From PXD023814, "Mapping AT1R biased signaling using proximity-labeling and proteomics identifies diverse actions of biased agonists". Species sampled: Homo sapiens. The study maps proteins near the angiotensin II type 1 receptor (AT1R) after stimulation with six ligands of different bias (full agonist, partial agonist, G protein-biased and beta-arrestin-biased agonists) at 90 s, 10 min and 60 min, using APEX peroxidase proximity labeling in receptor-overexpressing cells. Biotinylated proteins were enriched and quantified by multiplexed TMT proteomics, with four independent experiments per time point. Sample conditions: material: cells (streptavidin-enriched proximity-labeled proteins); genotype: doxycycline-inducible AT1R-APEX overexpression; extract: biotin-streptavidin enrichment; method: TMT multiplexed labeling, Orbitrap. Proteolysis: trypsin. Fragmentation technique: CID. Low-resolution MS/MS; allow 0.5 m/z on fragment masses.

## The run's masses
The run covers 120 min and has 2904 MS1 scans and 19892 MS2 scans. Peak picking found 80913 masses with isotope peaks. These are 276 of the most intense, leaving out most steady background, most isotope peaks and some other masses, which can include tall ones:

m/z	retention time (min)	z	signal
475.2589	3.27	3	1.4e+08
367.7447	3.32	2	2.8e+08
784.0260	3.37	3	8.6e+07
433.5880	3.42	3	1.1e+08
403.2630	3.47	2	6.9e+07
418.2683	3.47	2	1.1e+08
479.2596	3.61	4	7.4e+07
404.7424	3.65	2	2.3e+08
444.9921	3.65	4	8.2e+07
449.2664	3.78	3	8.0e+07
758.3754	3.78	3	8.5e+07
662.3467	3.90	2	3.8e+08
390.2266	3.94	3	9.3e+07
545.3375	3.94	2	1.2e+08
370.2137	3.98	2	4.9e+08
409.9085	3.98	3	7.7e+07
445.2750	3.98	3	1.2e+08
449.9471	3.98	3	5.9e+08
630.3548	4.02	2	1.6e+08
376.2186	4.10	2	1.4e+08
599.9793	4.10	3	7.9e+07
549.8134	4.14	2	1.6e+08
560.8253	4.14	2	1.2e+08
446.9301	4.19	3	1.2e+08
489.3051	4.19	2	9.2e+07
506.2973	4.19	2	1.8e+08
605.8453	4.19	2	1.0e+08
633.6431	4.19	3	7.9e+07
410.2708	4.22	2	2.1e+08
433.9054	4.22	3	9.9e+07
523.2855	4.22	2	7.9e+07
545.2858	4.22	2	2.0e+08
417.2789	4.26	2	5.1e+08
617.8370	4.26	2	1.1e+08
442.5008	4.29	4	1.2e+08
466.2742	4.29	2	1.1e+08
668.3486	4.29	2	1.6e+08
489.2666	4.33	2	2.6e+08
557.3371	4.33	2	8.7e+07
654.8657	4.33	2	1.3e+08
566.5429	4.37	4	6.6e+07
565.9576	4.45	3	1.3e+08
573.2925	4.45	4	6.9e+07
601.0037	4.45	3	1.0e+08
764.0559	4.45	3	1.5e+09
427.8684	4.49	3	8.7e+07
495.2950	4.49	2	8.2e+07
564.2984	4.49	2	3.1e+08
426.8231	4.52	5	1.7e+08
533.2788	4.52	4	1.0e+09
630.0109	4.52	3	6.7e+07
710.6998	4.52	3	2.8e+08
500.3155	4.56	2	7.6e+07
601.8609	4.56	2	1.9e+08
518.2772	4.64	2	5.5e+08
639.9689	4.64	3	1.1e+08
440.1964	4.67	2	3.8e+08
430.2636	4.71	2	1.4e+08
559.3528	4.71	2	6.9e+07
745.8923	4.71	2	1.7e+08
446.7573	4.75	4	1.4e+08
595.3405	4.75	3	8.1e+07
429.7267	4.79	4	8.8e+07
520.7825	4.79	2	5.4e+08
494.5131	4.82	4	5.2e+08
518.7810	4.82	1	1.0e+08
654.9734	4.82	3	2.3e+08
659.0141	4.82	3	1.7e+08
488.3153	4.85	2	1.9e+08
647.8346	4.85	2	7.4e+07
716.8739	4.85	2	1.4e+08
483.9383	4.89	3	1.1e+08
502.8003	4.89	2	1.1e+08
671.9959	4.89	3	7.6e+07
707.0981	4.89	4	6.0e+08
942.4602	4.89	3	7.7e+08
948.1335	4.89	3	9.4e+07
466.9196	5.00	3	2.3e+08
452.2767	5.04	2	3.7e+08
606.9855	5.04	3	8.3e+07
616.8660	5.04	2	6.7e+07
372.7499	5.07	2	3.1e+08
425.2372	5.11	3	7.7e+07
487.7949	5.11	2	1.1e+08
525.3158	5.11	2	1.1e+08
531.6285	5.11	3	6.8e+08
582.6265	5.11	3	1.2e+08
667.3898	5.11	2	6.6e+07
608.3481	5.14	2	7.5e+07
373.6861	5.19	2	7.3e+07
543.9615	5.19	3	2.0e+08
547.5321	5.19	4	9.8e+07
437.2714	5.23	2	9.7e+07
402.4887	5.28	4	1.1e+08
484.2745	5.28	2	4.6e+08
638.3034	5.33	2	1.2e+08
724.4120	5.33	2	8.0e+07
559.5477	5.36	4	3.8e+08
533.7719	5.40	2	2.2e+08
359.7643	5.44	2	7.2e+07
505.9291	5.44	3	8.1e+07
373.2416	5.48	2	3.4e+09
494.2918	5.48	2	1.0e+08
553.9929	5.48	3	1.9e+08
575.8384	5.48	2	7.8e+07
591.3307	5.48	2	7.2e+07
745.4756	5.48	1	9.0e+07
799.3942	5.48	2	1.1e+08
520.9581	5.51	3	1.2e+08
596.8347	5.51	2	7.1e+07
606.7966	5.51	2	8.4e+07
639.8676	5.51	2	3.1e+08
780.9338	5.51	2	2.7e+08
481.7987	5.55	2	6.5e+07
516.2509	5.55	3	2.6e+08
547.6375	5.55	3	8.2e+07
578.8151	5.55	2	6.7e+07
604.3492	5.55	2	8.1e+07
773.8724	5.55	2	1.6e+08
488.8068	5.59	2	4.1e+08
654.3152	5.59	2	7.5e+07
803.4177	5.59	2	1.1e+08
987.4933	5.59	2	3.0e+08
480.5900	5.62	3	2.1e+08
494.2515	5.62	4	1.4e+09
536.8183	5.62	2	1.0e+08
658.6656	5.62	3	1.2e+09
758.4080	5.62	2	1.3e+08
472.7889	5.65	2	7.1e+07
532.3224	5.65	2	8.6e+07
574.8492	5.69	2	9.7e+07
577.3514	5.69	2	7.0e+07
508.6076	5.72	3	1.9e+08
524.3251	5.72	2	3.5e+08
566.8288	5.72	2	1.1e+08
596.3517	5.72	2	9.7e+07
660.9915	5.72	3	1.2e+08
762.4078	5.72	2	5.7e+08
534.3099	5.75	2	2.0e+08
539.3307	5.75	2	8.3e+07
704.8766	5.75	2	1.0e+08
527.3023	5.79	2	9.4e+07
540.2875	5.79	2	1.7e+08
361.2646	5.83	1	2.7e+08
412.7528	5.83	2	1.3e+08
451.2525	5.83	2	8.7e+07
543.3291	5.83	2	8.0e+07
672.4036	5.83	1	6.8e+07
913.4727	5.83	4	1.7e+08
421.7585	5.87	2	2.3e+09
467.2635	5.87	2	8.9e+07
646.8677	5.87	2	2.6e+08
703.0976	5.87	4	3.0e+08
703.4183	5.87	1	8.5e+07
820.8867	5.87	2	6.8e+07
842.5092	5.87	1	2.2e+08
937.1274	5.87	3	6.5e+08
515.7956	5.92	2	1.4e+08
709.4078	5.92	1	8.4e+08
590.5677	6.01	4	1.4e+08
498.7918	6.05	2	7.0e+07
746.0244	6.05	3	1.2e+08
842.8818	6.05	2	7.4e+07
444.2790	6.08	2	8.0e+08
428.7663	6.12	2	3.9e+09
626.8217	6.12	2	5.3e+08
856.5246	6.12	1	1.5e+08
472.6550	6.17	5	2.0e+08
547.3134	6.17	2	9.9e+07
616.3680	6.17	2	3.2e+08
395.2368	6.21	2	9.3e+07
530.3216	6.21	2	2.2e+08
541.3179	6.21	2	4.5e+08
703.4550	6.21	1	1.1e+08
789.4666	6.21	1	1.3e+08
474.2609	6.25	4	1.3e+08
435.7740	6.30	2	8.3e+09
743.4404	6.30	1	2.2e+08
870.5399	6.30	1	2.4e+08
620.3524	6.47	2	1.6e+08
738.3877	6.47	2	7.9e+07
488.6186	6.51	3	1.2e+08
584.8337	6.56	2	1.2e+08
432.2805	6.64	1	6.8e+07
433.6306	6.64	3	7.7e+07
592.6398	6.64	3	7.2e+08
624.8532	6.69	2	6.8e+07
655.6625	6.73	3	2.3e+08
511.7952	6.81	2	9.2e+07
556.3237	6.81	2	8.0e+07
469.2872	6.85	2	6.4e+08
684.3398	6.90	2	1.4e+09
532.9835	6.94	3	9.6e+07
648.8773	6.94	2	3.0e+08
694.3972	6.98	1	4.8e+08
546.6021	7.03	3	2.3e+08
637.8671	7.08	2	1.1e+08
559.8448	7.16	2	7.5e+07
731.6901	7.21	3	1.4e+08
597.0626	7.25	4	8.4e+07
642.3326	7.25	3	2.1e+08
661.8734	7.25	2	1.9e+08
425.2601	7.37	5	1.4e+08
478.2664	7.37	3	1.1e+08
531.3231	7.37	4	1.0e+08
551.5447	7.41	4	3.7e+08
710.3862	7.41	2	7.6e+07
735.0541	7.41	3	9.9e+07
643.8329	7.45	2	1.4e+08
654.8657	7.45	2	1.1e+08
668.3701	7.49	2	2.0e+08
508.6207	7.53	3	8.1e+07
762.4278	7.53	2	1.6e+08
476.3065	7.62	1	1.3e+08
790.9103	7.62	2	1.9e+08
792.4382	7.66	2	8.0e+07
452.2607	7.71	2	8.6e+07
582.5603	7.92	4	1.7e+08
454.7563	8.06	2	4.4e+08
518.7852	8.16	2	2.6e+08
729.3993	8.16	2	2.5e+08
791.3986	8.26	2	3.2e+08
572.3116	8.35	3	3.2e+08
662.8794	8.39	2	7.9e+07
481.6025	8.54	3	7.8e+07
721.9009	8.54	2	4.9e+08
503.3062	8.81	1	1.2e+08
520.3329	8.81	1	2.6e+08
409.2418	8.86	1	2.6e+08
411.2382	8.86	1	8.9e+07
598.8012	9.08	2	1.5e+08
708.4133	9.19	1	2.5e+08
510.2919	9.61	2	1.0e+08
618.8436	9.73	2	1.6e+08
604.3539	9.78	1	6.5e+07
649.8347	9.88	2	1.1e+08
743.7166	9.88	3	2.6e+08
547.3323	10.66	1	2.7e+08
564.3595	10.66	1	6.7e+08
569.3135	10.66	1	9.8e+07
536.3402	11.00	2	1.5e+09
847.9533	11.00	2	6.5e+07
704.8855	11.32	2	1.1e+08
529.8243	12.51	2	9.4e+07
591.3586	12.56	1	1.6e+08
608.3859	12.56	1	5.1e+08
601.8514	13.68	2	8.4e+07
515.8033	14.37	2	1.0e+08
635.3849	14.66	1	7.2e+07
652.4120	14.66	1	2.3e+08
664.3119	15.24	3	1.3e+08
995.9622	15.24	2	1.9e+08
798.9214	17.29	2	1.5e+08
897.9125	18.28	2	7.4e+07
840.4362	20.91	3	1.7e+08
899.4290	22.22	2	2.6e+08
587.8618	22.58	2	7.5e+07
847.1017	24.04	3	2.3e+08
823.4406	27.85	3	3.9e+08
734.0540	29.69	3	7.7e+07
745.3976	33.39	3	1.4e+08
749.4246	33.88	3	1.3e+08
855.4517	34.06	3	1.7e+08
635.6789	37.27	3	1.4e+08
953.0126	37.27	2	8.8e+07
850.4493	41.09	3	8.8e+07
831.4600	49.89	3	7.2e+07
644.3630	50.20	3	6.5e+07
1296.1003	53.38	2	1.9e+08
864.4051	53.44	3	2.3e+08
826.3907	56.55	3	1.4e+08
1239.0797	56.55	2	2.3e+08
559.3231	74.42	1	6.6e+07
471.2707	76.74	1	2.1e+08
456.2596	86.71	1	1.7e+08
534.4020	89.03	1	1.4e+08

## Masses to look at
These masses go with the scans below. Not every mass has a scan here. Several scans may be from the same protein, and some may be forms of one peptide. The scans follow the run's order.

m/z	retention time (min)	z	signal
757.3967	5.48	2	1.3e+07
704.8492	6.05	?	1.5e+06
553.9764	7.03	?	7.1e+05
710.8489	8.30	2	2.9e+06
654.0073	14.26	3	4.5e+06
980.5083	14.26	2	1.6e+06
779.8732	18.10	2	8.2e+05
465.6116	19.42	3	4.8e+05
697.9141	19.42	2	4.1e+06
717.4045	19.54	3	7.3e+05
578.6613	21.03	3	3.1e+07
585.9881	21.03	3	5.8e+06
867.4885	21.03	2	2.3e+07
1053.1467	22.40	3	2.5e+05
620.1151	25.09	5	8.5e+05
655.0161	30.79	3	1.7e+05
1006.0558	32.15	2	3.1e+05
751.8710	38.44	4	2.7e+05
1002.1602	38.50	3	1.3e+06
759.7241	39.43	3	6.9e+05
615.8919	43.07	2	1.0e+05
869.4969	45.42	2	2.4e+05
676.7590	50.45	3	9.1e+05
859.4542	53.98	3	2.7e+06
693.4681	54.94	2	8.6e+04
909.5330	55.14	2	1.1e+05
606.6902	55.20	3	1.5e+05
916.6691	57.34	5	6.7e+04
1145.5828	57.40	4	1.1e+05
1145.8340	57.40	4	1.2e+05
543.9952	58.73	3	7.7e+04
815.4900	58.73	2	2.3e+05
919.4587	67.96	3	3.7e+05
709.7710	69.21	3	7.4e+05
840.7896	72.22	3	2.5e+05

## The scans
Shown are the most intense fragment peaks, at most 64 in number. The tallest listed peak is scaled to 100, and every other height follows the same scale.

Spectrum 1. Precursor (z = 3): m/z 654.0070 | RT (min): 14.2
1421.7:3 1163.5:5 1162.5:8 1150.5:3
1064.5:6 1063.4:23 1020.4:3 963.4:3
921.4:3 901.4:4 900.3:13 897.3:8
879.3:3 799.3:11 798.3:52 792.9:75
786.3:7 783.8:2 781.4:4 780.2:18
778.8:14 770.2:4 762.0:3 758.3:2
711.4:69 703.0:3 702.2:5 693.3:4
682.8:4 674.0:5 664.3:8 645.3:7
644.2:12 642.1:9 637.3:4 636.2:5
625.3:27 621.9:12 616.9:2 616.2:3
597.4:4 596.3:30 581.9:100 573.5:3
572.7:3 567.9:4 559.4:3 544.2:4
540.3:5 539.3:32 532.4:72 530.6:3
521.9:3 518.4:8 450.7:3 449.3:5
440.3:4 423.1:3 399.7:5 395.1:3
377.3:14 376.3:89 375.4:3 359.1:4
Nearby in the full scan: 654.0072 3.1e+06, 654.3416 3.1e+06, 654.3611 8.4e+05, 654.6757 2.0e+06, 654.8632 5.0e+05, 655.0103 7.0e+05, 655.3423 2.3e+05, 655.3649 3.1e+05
Matched peaks:
376.3 → y(1)
539.3 → y(2)
596.3 → y(3)
798.3 → y(5)
399.7 → y(5)^2
897.3 → y(6)
449.3 → y(6)^2
530.6 → y(7)^2
544.2 → b(3)
786.3 → b(5)
900.3 → b(6)
450.7 → b(6)^2
1063.4 → b(7)
532.4 → b(7)^2
1162.5 → b(8)
581.9 → b(8)^2
625.3 → b(9)^2
682.8 → b(10)^2
1421.7 → b(11)
792.9 → b(12)^2
359.1 → y(1)-NH3
693.3 → y(4)-H2O
780.2 → y(5)-H2O
711.4 → y(4) or b(11)^2
377.3 → y(1)+i
540.3 → y(2)+i
597.4 → y(3)+i
799.3 → y(5)+i
901.4 → b(6)+i
1064.5 → b(7)+i
1163.5 → b(8)+i
Best hit: (+229.16)-QGELENYVSDGYK(+229.16) (secure)

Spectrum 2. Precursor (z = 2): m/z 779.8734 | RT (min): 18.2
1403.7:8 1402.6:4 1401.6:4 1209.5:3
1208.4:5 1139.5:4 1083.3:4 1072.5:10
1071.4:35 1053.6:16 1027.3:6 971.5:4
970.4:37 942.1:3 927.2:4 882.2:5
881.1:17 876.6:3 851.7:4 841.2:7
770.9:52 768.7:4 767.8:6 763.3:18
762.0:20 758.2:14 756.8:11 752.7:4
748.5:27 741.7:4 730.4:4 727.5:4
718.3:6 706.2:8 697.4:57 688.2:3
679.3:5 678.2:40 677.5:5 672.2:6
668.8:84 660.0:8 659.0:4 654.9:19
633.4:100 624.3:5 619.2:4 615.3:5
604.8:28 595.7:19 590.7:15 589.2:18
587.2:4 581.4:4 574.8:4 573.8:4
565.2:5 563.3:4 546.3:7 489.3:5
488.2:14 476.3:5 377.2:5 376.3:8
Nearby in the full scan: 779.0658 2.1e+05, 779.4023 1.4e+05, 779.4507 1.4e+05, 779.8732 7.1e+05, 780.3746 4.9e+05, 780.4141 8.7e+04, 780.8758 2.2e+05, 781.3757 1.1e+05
Matched peaks:
488.2 → y(5)
589.2 → y(6)
718.3 → y(7)
881.1 → y(8)
1083.3 → y(10)
476.3 → b(2)
563.3 → b(3)
678.2 → b(4)
841.2 → b(5)
970.4 → b(6)
1071.4 → b(7)
1208.4 → b(8)
604.8 → b(8)^2
633.4 → b(9)^2
668.8 → b(10)^2
697.4 → b(11)^2
595.7 → b(8)-H2O^2
770.9 → parent-H2O^2
489.3 → y(5)+i
679.3 → b(4)+i
882.2 → y(8)+i
971.5 → b(6)+i
1072.5 → b(7)+i
1209.5 → b(8)+i
Best hit: (+229.16)-FVSDYETHGAGF (secure)

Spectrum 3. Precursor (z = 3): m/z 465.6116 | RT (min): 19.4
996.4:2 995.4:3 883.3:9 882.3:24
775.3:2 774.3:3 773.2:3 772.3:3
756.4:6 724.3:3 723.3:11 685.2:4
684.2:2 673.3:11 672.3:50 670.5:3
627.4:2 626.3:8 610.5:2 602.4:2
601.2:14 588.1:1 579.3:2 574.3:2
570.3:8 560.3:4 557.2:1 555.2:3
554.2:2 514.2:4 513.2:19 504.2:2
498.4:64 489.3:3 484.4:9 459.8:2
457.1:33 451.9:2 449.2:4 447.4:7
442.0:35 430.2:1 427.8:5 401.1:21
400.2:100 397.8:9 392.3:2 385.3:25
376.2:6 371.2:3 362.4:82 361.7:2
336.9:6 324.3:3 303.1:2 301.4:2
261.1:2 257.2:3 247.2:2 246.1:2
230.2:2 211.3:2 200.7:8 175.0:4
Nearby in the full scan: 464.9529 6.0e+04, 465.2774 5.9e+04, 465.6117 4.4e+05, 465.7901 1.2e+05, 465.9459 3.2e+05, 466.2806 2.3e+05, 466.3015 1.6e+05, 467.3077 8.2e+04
Matched peaks:
175.0 → y(1)
400.2 → y(3)
200.7 → y(3)^2
513.2 → y(4)
257.2 → y(4)^2
626.3 → y(5)
723.3 → y(6)
362.4 → y(6)^2
397.8 → y(7)^2
601.2 → b(3)
672.3 → b(4)
385.3 → b(5)^2
882.3 → b(6)
442.0 → b(6)^2
995.4 → b(7)
498.4 → b(7)^2
376.2 → b(5)-H2O^2
489.3 → b(7)-H2O^2
401.1 → y(3)+i
514.2 → y(4)+i
602.4 → b(3)+i
627.4 → y(5)+i
673.3 → b(4)+i
724.3 → y(6)+i
883.3 → b(6)+i
996.4 → b(7)+i
Best hit: (+229.16)-ELEAPLIPQR (secure)

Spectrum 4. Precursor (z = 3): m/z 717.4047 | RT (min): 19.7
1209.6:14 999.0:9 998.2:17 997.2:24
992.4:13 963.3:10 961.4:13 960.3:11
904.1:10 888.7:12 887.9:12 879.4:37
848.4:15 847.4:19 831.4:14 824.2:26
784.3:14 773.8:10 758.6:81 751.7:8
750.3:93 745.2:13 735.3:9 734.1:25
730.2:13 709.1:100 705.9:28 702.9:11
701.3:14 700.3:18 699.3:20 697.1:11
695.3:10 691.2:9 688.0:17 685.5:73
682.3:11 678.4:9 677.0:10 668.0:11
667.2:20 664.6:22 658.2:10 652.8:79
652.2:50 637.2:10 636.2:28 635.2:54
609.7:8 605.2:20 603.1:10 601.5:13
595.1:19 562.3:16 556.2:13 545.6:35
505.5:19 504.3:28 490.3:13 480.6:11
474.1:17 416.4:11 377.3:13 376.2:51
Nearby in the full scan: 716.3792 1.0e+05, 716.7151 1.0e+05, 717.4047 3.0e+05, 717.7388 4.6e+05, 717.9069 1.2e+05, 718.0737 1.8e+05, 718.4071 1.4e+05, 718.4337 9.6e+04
Matched peaks:
376.2 → y(1)
504.3 → y(2)
635.2 → y(3)
847.4 → y(5)
831.4 → b(3)
416.4 → b(3)^2
960.3 → b(4)
545.6 → b(5)^2
652.8 → b(7)^2
709.1 → b(8)^2
758.6 → b(9)^2
824.2 → b(10)^2
887.9 → b(11)^2
377.3 → y(1)+i
636.2 → y(3)+i
Best hit: (+229.16)-DK(+229.16)EEEVDLVMQK(+229.16) (secure)

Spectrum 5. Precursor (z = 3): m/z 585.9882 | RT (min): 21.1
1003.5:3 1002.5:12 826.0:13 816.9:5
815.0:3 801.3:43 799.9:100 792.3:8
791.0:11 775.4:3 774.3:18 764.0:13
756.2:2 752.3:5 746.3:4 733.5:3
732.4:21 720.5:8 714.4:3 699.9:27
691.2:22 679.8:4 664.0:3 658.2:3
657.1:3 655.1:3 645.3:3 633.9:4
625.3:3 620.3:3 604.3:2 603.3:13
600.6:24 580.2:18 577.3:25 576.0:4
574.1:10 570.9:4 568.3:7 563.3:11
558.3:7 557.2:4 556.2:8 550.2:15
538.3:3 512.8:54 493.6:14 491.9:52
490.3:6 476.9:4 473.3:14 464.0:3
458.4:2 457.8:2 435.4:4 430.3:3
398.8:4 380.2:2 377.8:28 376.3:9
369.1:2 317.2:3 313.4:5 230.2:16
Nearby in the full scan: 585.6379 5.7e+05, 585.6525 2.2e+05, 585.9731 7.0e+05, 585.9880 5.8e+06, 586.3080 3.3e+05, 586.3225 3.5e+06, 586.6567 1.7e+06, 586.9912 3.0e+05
Matched peaks: nothing assigned
Best hit: no peptide assigned

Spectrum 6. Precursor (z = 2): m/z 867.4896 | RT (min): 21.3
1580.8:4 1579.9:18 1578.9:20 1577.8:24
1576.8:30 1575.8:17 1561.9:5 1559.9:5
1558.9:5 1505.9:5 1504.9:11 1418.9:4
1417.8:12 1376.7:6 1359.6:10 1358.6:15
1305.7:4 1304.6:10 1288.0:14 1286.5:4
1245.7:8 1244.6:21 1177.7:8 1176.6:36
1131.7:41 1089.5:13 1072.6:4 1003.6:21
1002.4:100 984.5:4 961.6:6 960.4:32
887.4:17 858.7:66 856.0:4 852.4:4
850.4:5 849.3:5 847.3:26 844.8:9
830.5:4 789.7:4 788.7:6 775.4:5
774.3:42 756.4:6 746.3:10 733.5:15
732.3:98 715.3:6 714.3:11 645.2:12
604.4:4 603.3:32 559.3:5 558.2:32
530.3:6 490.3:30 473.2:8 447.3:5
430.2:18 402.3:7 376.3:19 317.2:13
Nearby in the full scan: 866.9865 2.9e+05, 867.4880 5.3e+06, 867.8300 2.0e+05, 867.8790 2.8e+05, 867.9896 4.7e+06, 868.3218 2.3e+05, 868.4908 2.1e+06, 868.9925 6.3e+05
Matched peaks:
376.3 → y(1)
490.3 → y(2)
603.3 → y(3)
732.3 → y(4)
847.3 → y(5)
960.4 → y(6)
1089.5 → y(7)
1176.6 → y(8)
1304.6 → y(9)
1417.8 → y(10)
317.2 → b(1)
430.2 → b(2)
558.2 → b(3)
645.2 → b(4)
774.3 → b(5)
887.4 → b(6)
1002.4 → b(7)
1131.7 → b(8)
1244.6 → b(9)
1358.6 → b(10)
473.2 → y(2)-NH3
714.3 → y(4)-H2O
830.5 → y(5)-NH3
1072.6 → y(7)-NH3
1286.5 → y(9)-H2O
756.4 → b(5)-H2O
984.5 → b(7)-H2O
402.3 → a(2)
530.3 → a(3)
858.7 → parent-H2O^2
559.3 → b(3)+i
604.4 → y(3)+i
733.5 → y(4)+i
775.4 → b(5)+i
961.6 → y(6)+i
1003.6 → b(7)+i
1177.7 → y(8)+i
1245.7 → b(9)+i
1305.7 → y(9)+i
1359.6 → b(10)+i
1418.9 → y(10)+i
Best hit: (+229.16)-SLQSELDEINK(+229.16) (secure)

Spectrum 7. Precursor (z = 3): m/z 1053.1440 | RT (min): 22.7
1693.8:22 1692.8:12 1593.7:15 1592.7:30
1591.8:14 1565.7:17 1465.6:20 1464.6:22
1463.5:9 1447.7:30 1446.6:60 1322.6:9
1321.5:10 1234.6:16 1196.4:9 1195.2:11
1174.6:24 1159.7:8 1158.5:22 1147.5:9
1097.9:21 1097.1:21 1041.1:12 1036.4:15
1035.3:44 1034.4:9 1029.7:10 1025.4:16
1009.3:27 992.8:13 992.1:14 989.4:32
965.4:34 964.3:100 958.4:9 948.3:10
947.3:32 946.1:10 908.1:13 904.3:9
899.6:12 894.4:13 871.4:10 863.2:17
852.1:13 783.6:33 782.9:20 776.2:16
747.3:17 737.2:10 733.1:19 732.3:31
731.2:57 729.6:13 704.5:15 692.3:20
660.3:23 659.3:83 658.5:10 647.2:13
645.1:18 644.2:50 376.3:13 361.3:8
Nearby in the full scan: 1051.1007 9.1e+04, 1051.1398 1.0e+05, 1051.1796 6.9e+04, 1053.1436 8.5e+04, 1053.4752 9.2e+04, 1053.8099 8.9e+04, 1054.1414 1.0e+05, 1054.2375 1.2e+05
Matched peaks:
644.2 → y(5)
731.2 → y(6)
894.4 → y(7)
1009.3 → y(8)
1195.2 → y(10)
704.5 → y(12)^2
1565.7 → y(14)
783.6 → y(14)^2
992.1 → y(18)^2
1097.1 → y(20)^2
1147.5 → y(21)^2
647.2 → b(4)
776.2 → b(5)
863.2 → b(6)
964.3 → b(7)
1174.6 → b(9)
1321.5 → b(10)
1591.8 → b(13)
1692.8 → b(14)
947.3 → b(7)-NH3
361.3 → y(3) or b(1)
1464.6 → y(13) or a(12)
645.1 → y(5)+i
732.3 → y(6)+i
948.3 → b(7)-NH3+i
965.4 → b(7)+i
1322.6 → b(10)+i
Best hit: (+229.16)-MSAQESTPIM(+15.99)NGVTGPDGEDYSPWADR as its M+1 isotope (secure)

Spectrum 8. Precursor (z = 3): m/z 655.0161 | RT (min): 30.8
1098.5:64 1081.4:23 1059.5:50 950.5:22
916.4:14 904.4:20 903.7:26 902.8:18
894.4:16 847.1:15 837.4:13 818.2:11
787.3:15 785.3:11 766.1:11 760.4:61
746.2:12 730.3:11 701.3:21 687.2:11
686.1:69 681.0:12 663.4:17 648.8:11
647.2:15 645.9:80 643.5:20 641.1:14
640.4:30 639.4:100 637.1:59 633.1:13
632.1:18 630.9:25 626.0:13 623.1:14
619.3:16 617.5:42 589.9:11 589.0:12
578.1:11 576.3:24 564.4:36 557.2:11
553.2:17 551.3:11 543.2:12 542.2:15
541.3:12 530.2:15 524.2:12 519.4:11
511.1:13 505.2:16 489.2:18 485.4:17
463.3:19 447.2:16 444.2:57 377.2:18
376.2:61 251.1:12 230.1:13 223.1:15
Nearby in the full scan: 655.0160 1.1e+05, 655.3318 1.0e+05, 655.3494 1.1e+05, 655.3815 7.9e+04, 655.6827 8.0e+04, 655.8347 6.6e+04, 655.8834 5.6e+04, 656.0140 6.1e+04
Matched peaks: nothing assigned
Best hit: none found

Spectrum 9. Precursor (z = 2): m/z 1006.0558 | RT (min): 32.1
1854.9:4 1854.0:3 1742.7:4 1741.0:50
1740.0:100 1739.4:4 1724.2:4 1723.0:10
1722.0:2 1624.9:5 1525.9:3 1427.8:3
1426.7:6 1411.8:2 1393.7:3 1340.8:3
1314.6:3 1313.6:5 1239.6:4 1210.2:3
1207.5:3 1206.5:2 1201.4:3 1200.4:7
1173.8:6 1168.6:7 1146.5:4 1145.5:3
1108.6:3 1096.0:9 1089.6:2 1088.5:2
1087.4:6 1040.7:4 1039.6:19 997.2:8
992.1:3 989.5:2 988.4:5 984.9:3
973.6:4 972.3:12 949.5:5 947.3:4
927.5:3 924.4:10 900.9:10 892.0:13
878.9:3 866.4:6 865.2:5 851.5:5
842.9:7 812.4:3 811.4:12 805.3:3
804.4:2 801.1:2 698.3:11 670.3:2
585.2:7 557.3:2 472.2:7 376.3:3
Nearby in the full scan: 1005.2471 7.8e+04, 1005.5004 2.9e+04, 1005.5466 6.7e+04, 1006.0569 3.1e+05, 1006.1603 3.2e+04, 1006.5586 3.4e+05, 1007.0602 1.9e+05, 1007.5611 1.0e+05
Matched peaks:
972.3 → y(9)
1087.4 → y(10)
1200.4 → y(11)
1313.6 → y(12)
1426.7 → y(13)
472.2 → b(2)
585.2 → b(3)
698.3 → b(4)
811.4 → b(5)
924.4 → b(6)
1039.6 → b(7)
1168.6 → b(8)
1239.6 → b(9)
1340.8 → b(10)
1411.8 → b(11)
1525.9 → b(12)
1624.9 → b(13)
1740.0 → b(14)
1393.7 → b(11)-H2O
1722.0 → b(14)-H2O
1723.0 → b(14)-NH3
557.3 → a(3)
670.3 → a(4)
997.2 → parent-H2O^2
812.4 → b(5)+i
1040.7 → b(7)+i
1088.5 → y(10)+i
1201.4 → y(11)+i
1314.6 → y(12)+i
1427.8 → y(13)+i
1724.2 → b(14)-NH3+i
1741.0 → b(14)+i
Best hit: (+229.16)-NQILIIDEATANVDPR (secure)

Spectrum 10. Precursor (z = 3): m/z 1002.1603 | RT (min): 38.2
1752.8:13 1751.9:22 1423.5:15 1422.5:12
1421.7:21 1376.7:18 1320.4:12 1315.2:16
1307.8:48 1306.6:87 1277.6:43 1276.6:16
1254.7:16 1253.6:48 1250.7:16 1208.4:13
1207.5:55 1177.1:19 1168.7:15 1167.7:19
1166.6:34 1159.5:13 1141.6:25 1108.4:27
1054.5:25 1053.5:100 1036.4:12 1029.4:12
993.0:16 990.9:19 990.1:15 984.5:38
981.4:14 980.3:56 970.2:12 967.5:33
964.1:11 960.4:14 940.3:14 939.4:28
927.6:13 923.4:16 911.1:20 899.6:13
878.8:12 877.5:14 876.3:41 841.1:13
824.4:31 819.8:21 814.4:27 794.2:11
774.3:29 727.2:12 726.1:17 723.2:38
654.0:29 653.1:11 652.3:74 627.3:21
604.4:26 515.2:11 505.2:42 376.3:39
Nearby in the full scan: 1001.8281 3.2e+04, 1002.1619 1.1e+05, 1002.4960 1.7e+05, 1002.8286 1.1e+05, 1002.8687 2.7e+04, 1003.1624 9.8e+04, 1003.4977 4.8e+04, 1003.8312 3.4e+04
Matched peaks:
376.3 → y(1)
505.2 → y(2)
652.3 → y(3)
723.2 → y(4)
824.4 → y(5)
939.4 → y(6)
1053.5 → y(7)
1166.6 → y(8)
1253.6 → y(9)
627.3 → y(9)^2
1423.5 → y(11)
899.6 → y(14)^2
794.2 → b(5)
980.3 → b(7)
1108.4 → b(8)
1207.5 → b(9)
604.4 → b(9)^2
1306.6 → b(10)
1421.7 → b(11)
819.8 → b(13)^2
1751.9 → b(14)
876.3 → b(14)^2
1141.6 → b(19)^2
1177.1 → b(20)^2
1250.7 → b(21)^2
1315.2 → b(22)^2
1036.4 → y(7)-NH3
967.5 → b(16)-H2O^2
653.1 → y(3)+i
940.3 → y(6)+i
981.4 → b(7)+i
1054.5 → y(7)+i
1167.7 → y(8)+i
1208.4 → b(9)+i
1254.7 → y(9)+i
1422.5 → b(11)+i
1752.8 → b(14)+i
Best hit: (+229.16)-GDYNDSVQVVDC(+57.02)GLSLNDTAFEK(+229.16) (secure)

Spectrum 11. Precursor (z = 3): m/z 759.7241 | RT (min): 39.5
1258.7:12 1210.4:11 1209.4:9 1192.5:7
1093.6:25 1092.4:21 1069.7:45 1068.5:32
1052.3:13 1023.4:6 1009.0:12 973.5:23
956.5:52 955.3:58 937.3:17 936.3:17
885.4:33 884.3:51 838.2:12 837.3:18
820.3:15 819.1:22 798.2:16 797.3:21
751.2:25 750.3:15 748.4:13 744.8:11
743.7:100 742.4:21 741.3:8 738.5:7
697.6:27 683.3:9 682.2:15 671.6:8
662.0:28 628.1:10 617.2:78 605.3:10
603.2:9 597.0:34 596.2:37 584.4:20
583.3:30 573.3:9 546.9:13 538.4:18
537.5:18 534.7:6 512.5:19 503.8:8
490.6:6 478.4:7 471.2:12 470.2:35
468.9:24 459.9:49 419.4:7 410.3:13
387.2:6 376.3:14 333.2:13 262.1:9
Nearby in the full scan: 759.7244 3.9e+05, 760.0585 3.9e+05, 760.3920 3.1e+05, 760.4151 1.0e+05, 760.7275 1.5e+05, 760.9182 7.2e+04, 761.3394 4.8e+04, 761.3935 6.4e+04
Matched peaks:
262.1 → y(2)
333.2 → y(3)
470.2 → y(4)
583.3 → y(5)
682.2 → y(6)
797.3 → y(7)
884.3 → y(8)
955.3 → y(9)
478.4 → y(9)^2
1068.5 → y(10)
534.7 → y(10)^2
628.1 → y(12)^2
671.6 → y(13)^2
603.2 → b(3)
750.3 → b(4)
837.3 → b(5)
936.3 → b(6)
1023.4 → b(7)
1209.4 → b(9)
605.3 → b(9)^2
662.0 → b(10)^2
973.5 → b(16)^2
1092.4 → b(8)-H2O
596.2 → b(9)-H2O^2
471.2 → y(4)+i
838.2 → b(5)+i
885.4 → y(8)+i
Best hit: (+229.16)-DEEFSVSSVLASDVIHASR (secure)

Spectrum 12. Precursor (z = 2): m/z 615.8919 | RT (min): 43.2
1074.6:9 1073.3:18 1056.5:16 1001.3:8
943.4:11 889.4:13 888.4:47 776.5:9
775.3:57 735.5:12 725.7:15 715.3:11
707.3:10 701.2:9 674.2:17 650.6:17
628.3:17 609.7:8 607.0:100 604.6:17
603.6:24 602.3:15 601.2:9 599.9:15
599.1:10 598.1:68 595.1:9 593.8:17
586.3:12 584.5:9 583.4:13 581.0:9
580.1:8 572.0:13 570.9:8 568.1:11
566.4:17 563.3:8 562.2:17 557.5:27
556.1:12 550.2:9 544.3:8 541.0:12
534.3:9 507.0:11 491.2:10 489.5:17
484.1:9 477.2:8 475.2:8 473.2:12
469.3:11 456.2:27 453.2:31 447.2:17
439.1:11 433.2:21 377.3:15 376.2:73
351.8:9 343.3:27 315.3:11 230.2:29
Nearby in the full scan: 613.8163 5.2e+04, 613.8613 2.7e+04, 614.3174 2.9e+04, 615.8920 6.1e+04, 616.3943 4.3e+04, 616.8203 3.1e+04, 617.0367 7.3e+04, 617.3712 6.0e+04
Matched peaks:
674.2 → y(6)
775.3 → y(7)
888.4 → y(8)
343.3 → b(1)
628.3 → b(4)
943.4 → b(7)
1056.5 → b(8)
439.1 → y(4)-NH3
456.2 → y(4) or b(2)
607.0 → parent-H2O^2
889.4 → y(8)+i
Best hit: (+229.16)-ILTAFPALR (secure)

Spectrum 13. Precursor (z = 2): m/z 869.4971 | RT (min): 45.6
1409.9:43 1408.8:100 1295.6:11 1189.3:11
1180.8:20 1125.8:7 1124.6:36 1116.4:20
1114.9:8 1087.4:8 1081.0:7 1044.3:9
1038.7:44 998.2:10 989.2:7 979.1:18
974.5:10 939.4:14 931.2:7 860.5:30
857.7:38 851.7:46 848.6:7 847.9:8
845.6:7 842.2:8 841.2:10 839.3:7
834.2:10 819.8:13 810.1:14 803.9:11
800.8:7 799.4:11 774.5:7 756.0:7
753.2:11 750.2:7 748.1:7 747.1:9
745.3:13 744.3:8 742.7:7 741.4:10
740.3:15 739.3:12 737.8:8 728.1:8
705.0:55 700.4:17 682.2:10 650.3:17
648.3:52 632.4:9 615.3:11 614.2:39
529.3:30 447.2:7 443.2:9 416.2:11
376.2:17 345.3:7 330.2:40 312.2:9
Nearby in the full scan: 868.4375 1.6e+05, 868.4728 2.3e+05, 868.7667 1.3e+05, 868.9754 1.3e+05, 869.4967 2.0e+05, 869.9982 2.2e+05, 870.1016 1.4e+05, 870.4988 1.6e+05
Matched peaks:
330.2 → y(3)
443.2 → y(4)
700.4 → y(6)
799.4 → y(7)
1124.6 → y(10)
614.2 → b(4)
1038.7 → b(8)
1295.6 → b(10)
1408.8 → b(11)
312.2 → y(3)-H2O
860.5 → parent-H2O^2
615.3 → b(4)+i
1125.8 → y(10)+i
1409.9 → b(11)+i
Best hit: (+229.16)-STPVPEVVQELPLT (favoured)

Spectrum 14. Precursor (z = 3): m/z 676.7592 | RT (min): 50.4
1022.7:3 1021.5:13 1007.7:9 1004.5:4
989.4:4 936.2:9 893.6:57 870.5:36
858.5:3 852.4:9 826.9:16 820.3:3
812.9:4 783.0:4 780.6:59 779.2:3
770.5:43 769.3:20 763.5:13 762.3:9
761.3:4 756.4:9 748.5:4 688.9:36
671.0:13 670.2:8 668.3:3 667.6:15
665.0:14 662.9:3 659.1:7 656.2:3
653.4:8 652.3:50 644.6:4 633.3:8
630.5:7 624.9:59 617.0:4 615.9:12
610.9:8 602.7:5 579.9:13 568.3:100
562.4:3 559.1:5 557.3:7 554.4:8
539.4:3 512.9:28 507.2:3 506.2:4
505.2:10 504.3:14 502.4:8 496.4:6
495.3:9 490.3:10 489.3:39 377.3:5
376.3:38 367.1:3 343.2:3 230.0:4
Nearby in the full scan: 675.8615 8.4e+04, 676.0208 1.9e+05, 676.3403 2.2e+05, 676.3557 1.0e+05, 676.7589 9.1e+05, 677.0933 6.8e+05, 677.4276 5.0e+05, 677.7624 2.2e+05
Matched peaks:
376.3 → y(1)
489.3 → y(2)
652.3 → y(3)
780.6 → y(4)
893.6 → y(5)
1021.5 → y(6)
579.9 → y(7)^2
630.5 → y(8)^2
343.2 → b(1)
557.3 → b(3)
670.2 → b(4)
769.3 → b(5)
870.5 → b(6)
1007.7 → b(7)
504.3 → b(7)^2
568.3 → b(8)^2
624.9 → b(9)^2
688.9 → b(10)^2
770.5 → b(11)^2
826.9 → b(12)^2
763.5 → y(4)-NH3
495.3 → b(7)-H2O^2
615.9 → b(9)-H2O^2
762.3 → y(4)-H2O or b(11)-NH3^2
377.3 → y(1)+i
490.3 → y(2)+i
653.4 → y(3)+i
1022.7 → y(6)+i
Best hit: (+229.16)-ITILVTHQLQYLK(+229.16) (secure)

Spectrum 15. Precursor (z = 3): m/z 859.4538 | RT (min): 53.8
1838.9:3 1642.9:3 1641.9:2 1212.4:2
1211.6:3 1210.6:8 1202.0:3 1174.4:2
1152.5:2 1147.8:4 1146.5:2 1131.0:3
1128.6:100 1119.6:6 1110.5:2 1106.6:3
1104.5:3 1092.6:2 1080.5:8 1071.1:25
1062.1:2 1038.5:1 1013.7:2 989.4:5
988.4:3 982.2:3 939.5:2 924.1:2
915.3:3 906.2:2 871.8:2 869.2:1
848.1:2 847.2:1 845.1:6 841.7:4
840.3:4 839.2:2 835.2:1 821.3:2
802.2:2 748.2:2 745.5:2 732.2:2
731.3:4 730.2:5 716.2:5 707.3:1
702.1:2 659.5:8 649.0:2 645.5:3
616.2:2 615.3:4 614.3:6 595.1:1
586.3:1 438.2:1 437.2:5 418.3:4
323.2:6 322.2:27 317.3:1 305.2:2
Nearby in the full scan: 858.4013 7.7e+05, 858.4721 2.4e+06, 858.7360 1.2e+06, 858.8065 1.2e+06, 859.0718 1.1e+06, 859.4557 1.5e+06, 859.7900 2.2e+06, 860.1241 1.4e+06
Matched peaks:
322.2 → y(2)
437.2 → y(3)
1146.5 → y(10)
982.2 → y(17)^2
1080.5 → y(19)^2
1131.0 → y(20)^2
418.3 → b(2)
614.3 → b(4)
840.3 → b(6)
1038.5 → b(8)
659.5 → b(10)^2
716.2 → b(11)^2
730.2 → y(6)-H2O
438.2 → y(3)+i
Best hit: (+229.16)-STPVPEVVQELPLTSPVDDFR, carrying a sodium ion in place of a proton (+21.982 Da) at an undetermined site (probable)

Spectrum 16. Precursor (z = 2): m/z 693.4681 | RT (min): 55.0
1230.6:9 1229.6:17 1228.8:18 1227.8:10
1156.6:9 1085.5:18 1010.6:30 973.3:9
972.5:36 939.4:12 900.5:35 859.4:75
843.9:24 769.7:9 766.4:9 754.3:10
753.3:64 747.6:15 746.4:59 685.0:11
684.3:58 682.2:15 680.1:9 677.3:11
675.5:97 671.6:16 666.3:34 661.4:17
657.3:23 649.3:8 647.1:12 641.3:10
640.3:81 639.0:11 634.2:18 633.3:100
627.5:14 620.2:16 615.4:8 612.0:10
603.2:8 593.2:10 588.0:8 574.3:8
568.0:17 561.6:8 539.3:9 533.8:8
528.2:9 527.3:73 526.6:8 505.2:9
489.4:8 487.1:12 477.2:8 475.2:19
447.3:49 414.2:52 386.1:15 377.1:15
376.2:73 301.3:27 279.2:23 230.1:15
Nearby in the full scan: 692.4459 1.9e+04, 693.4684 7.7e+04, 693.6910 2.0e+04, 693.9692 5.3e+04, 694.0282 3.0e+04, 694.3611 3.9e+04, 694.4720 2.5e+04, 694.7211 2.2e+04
Matched peaks:
376.2 → y(1)
447.3 → y(2)
633.3 → y(3)
746.4 → y(4)
859.4 → y(5)
972.5 → y(6)
1085.5 → y(7)
301.3 → b(1)
414.2 → b(2)
527.3 → b(3)
640.3 → b(4)
753.3 → b(5)
939.4 → b(6)
1010.6 → b(7)
615.4 → y(3)-H2O
386.1 → a(2)
684.3 → parent-H2O^2
377.1 → y(1)+i
528.2 → b(3)+i
634.2 → y(3)+i
641.3 → b(4)+i
754.3 → b(5)+i
973.3 → y(6)+i
Best hit: (+229.16)-ALIIIWAK(+229.16) (secure)

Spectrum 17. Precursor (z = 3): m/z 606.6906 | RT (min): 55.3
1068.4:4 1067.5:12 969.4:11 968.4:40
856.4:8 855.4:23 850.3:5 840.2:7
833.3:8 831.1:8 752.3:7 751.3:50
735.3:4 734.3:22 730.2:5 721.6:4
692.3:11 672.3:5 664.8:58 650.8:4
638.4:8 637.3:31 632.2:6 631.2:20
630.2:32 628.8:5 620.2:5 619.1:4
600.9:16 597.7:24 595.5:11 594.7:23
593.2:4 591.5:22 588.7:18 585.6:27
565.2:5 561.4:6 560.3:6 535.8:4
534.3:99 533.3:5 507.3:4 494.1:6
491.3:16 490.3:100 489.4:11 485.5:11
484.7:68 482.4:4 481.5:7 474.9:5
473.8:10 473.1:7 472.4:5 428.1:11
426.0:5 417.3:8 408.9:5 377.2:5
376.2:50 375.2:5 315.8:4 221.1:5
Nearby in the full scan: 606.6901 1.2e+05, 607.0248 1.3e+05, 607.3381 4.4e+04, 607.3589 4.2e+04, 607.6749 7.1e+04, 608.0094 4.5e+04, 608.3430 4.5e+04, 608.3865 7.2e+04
Matched peaks:
376.2 → y(1)
490.3 → y(2)
637.3 → y(3)
751.3 → y(4)
692.3 → b(4)
855.4 → b(5)
428.1 → b(5)^2
968.4 → b(6)
484.7 → b(6)^2
1067.5 → b(7)
534.3 → b(7)^2
591.5 → b(8)^2
664.8 → b(9)^2
734.3 → y(4)-NH3
600.9 → parent-H2O^3
377.2 → y(1)+i
491.3 → y(2)+i
638.4 → y(3)+i
752.3 → y(4)+i
856.4 → b(5)+i
969.4 → b(6)+i
1068.4 → b(7)+i
Best hit: (+229.16)-TTFLYLVNFNK(+229.16) (secure)

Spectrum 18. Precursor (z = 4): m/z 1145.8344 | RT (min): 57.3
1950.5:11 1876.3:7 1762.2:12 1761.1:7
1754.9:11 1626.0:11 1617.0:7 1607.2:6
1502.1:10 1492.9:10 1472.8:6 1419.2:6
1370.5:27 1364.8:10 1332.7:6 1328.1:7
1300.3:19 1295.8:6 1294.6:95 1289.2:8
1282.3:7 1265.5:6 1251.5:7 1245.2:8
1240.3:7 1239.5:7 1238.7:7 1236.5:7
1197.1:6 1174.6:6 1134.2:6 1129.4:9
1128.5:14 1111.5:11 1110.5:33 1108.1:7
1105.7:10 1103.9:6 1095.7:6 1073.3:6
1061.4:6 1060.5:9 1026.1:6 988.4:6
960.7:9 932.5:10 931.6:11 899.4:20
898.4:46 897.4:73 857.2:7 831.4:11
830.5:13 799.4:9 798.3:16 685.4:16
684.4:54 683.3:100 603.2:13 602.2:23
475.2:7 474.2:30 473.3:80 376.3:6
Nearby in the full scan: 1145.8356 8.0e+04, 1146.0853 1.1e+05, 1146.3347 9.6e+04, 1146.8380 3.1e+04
Matched peaks:
376.3 → y(1)
473.3 → y(2)
683.3 → y(4)
830.5 → y(5)
931.6 → y(6)
1060.5 → y(7)
1370.5 → y(20)^2
1294.6 → y(31)^3
602.2 → b(4)
798.3 → b(6)
897.4 → b(7)
474.2 → y(2)+i
684.4 → y(4)+i
799.4 → b(6)+i
898.4 → b(7)+i
1061.4 → y(7)+i
Best hit: (+229.16)-ETAAPVVPELSSDIDSSNFDDIEDDK(+229.16)GDVETFPIPK(+229.16) as its M+1 isotope (probable)

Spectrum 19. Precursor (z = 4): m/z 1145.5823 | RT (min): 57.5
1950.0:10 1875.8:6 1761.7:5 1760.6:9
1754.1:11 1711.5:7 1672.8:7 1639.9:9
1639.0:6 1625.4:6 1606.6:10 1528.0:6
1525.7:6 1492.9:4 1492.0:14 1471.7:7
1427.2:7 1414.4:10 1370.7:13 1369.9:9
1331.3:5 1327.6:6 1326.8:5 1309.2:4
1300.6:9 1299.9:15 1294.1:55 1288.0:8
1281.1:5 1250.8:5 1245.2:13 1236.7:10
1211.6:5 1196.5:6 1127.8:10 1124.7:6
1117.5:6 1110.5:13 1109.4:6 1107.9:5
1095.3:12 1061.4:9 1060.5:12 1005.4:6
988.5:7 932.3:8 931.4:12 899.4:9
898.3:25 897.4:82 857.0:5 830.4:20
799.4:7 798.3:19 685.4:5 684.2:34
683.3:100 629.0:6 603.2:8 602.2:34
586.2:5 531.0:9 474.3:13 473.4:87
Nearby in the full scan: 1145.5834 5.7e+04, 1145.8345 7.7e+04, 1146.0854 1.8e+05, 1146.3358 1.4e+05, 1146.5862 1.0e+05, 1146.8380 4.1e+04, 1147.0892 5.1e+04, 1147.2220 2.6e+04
Matched peaks:
473.4 → y(2)
586.2 → y(3)
683.3 → y(4)
830.4 → y(5)
931.4 → y(6)
1060.5 → y(7)
1370.7 → y(20)^2
1528.0 → y(23)^2
1294.1 → y(31)^3
602.2 → b(4)
798.3 → b(6)
897.4 → b(7)
1236.7 → b(10)
1525.7 → b(13)
1095.3 → b(19)^2
1331.3 → b(23)^2
1760.6 → b(29)^2
531.0 → b(3) or y(7)^2
474.3 → y(2)+i
603.2 → b(4)+i
684.2 → y(4)+i
799.4 → b(6)+i
898.3 → b(7)+i
932.3 → y(6)+i
1061.4 → y(7)+i
Best hit: (+229.16)-ETAAPVVPELSSDIDSSNFDDIEDDK(+229.16)GDVETFPIPK(+229.16) (secure)

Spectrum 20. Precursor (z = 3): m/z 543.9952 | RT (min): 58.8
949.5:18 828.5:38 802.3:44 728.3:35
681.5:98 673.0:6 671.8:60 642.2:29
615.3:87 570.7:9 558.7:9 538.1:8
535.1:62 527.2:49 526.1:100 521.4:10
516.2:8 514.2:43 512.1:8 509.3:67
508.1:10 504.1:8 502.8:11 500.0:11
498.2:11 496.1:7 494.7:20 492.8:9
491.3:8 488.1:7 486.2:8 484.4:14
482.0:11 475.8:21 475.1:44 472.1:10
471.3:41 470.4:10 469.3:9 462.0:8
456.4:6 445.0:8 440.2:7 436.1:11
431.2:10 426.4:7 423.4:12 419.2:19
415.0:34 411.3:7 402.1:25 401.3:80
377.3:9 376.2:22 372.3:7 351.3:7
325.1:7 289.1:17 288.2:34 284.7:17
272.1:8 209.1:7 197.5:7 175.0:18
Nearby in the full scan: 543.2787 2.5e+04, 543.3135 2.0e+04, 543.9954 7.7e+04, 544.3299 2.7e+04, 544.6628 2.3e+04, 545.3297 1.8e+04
Matched peaks:
175.0 → y(1)
288.2 → y(2)
401.3 → y(3)
514.2 → y(4)
642.2 → y(5)
802.3 → y(6)
949.5 → y(7)
475.1 → y(7)^2
471.3 → b(2)
681.5 → b(4)
828.5 → b(5)
415.0 → b(5)^2
494.7 → b(6)^2
558.7 → b(7)^2
615.3 → b(8)^2
671.8 → b(9)^2
728.3 → b(10)^2
538.1 → parent-H2O^3
402.1 → y(3)+i
Best hit: (+229.16)-QLPIFC(+57.02)QLILR (secure)

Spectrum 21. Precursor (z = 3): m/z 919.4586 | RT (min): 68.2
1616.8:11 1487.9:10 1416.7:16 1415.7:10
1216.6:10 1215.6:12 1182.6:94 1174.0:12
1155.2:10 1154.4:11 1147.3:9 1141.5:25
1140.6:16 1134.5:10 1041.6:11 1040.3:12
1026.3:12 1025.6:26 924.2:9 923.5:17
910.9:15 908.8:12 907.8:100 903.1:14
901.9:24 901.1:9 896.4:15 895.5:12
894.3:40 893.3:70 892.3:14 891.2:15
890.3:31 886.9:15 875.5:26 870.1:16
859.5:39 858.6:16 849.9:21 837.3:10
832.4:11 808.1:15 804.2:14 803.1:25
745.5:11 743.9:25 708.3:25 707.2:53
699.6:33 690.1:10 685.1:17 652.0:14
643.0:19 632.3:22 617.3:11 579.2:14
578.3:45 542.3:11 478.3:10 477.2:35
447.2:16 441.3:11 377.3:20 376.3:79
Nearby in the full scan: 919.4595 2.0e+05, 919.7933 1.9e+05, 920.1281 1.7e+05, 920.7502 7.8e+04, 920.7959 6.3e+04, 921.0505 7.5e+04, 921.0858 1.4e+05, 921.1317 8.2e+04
Matched peaks:
376.3 → y(1)
477.2 → y(2)
578.3 → y(3)
707.2 → y(4)
893.3 → y(5)
447.2 → y(5)^2
1141.5 → y(7)
617.3 → b(3)
803.1 → b(5)
890.3 → b(6)
652.0 → b(10)^2
1415.7 → b(11)
743.9 → b(12)^2
808.1 → b(13)^2
1025.6 → b(16)^2
1140.6 → b(18)^2
849.9 → b(14)-H2O^2
923.5 → b(15)-H2O^2
377.3 → y(1)+i
478.3 → y(2)+i
579.2 → y(3)+i
804.2 → b(5)+i
891.2 → b(6)+i
894.3 → y(5)+i
Best hit: (+229.16)-EEEGESPLDSLAETFWETTK(+229.16) (secure)

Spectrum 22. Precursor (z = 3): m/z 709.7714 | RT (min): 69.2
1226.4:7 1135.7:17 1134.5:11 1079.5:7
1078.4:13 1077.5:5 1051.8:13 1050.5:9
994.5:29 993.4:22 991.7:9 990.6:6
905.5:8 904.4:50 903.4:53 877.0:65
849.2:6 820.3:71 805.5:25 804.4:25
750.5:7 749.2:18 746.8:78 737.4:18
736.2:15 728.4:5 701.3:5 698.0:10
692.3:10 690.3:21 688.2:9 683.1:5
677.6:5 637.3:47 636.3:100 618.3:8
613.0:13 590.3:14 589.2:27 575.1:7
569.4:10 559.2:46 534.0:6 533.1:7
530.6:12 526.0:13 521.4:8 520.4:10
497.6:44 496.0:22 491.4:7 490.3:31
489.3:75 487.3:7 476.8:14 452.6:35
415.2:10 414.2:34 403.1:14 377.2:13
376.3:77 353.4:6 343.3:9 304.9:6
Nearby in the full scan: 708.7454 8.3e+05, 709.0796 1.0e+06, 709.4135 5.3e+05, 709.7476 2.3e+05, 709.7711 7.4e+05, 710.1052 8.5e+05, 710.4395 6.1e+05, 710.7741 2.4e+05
Matched peaks:
376.3 → y(1)
489.3 → y(2)
636.3 → y(3)
993.4 → y(6)
1050.5 → y(7)
569.4 → y(8)^2
613.0 → y(9)^2
343.3 → b(1)
414.2 → b(2)
804.4 → b(6)
903.4 → b(7)
990.6 → b(8)
496.0 → b(8)^2
1077.5 → b(9)
1134.5 → b(10)
690.3 → b(12)^2
746.8 → b(13)^2
820.3 → b(14)^2
877.0 → b(15)^2
618.3 → y(3)-H2O
737.4 → b(13)-H2O^2
377.2 → y(1)+i
415.2 → b(2)+i
490.3 → y(2)+i
637.3 → y(3)+i
Best hit: (+229.16)-IAPPPVVSSGPFLFIK(+229.16) (secure)

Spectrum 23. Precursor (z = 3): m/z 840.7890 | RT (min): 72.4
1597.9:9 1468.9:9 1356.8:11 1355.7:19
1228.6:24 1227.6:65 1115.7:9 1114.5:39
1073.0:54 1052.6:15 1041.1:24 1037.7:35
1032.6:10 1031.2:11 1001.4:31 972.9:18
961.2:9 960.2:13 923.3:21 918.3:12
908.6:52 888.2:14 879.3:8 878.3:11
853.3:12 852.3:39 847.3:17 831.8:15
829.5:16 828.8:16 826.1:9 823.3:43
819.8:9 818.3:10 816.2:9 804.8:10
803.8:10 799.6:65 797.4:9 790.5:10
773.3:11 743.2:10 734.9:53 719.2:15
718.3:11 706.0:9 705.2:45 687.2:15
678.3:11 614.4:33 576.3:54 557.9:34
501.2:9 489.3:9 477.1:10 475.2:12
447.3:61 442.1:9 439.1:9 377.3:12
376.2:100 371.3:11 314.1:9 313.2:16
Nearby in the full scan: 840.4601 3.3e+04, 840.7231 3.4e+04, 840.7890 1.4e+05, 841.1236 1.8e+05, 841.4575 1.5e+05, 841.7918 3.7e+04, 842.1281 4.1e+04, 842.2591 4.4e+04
Matched peaks:
376.2 → y(1)
447.3 → y(2)
576.3 → y(3)
705.2 → y(4)
852.3 → y(5)
923.3 → y(6)
1052.6 → y(7)
773.3 → b(5)
1001.4 → b(7)
1114.5 → b(8)
557.9 → b(8)^2
1227.6 → b(9)
614.4 → b(9)^2
1355.7 → b(10)
678.3 → b(10)^2
734.9 → b(11)^2
1597.9 → b(12)
799.6 → b(12)^2
908.6 → b(14)^2
972.9 → b(15)^2
1037.7 → b(16)^2
1073.0 → b(17)^2
687.2 → y(4)-H2O
790.5 → b(12)-H2O^2
377.3 → y(1)+i
706.0 → y(4)+i
853.3 → y(5)+i
1228.6 → b(9)+i
1356.8 → b(10)+i
Best hit: (+229.16)-DLEDADLLIQLEAFEEAK(+229.16) (secure)

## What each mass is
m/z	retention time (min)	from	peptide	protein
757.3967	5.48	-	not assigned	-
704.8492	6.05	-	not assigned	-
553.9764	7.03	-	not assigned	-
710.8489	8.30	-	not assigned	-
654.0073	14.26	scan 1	(+229.16)-QGELENYVSDGYK(+229.16)	BAIAP2
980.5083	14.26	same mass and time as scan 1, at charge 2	(+229.16)-QGELENYVSDGYK(+229.16)	BAIAP2
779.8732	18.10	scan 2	(+229.16)-FVSDYETHGAGF	NRP1
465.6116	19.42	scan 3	(+229.16)-ELEAPLIPQR	ADGRL2
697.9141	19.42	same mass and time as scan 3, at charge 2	(+229.16)-ELEAPLIPQR	ADGRL2
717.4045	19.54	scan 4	(+229.16)-DK(+229.16)EEEVDLVMQK(+229.16)	CDC42BPA
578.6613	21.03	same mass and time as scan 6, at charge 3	(+229.16)-SLQSELDEINK(+229.16)	OCLN
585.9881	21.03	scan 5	not assigned	-
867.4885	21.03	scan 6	(+229.16)-SLQSELDEINK(+229.16)	OCLN
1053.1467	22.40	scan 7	(+229.16)-MSAQESTPIM(+15.99)NGVTGPDGEDYSPWADR as its M+1 isotope	BAIAP2
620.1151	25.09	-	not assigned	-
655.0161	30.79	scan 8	not assigned	-
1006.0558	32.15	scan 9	(+229.16)-NQILIIDEATANVDPR	ABCC4
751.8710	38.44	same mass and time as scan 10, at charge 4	(+229.16)-GDYNDSVQVVDC(+57.02)GLSLNDTAFEK(+229.16)	ADGRL2
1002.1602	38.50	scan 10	(+229.16)-GDYNDSVQVVDC(+57.02)GLSLNDTAFEK(+229.16)	ADGRL2
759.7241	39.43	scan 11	(+229.16)-DEEFSVSSVLASDVIHASR	CDC42BPA
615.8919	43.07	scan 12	(+229.16)-ILTAFPALR	GEMIN4
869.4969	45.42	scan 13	(+229.16)-STPVPEVVQELPLT (uncertain)	OCLN, if the peptide is right
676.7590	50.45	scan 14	(+229.16)-ITILVTHQLQYLK(+229.16)	ABCC4
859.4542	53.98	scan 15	(+229.16)-STPVPEVVQELPLTSPVDDFR + a sodium ion in place of a proton (+21.982 Da) (site open)	OCLN
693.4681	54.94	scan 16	(+229.16)-ALIIIWAK(+229.16)	GEMIN4
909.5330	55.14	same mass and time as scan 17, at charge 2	(+229.16)-TTFLYLVNFNK(+229.16)	CEMIP2
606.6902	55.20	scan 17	(+229.16)-TTFLYLVNFNK(+229.16)	CEMIP2
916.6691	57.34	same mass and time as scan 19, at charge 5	(+229.16)-ETAAPVVPELSSDIDSSNFDDIEDDK(+229.16)GDVETFPIPK(+229.16)	ROCK2
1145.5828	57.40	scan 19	(+229.16)-ETAAPVVPELSSDIDSSNFDDIEDDK(+229.16)GDVETFPIPK(+229.16)	ROCK2
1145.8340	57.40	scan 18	(+229.16)-ETAAPVVPELSSDIDSSNFDDIEDDK(+229.16)GDVETFPIPK(+229.16) as its M+1 isotope	ROCK2
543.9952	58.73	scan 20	(+229.16)-QLPIFC(+57.02)QLILR	INF2
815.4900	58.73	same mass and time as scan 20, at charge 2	(+229.16)-QLPIFC(+57.02)QLILR	INF2
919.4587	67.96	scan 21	(+229.16)-EEEGESPLDSLAETFWETTK(+229.16)	TPP2
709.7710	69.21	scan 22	(+229.16)-IAPPPVVSSGPFLFIK(+229.16)	NRP1
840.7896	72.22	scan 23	(+229.16)-DLEDADLLIQLEAFEEAK(+229.16)	INF2

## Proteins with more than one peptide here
- Scans 1 and 7: 2 peptides of BAR/IMD domain-containing adapter protein 2 (BAIAP2, Q9UQB8). These scans cover residues 172-184 and 290-316 of its 552 residues.
- Scans 2 and 22: 2 peptides of Neuropilin-1 (NRP1, O14786). These scans cover residues 107-134 of its 923 residues.
- Scans 3 and 10: 2 peptides of Adhesion G protein-coupled receptor L2 (ADGRL2, O95490). These scans cover residues 1239-1261 and 1322-1331 of its 1459 residues.
- Scans 4 and 11: 2 peptides of Serine/threonine-protein kinase MRCK alpha (CDC42BPA, Q5VT25). These scans cover residues 602-613 and 1138-1156 of its 1732 residues.
- Scans 6 and 15: 2 peptides of Occludin (OCLN, Q16625). These scans cover residues 344-364 and 445-455 of its 522 residues. Scan 13 may belong here too.
- Scans 9 and 14: 2 peptides of ATP-binding cassette sub-family C member 4 (ABCC4, O15439). These scans cover residues 586-598 and 1195-1210 of its 1325 residues.
- Scans 12 and 16: 2 peptides of Gem-associated protein 4 (GEMIN4, P57678). These scans cover residues 69-76 and 581-589 of its 1058 residues.
- Scans 20 and 23: 2 peptides of Inverted formin-2 (INF2, Q27J81). These scans cover residues 235-252 and 753-763 of its 1249 residues.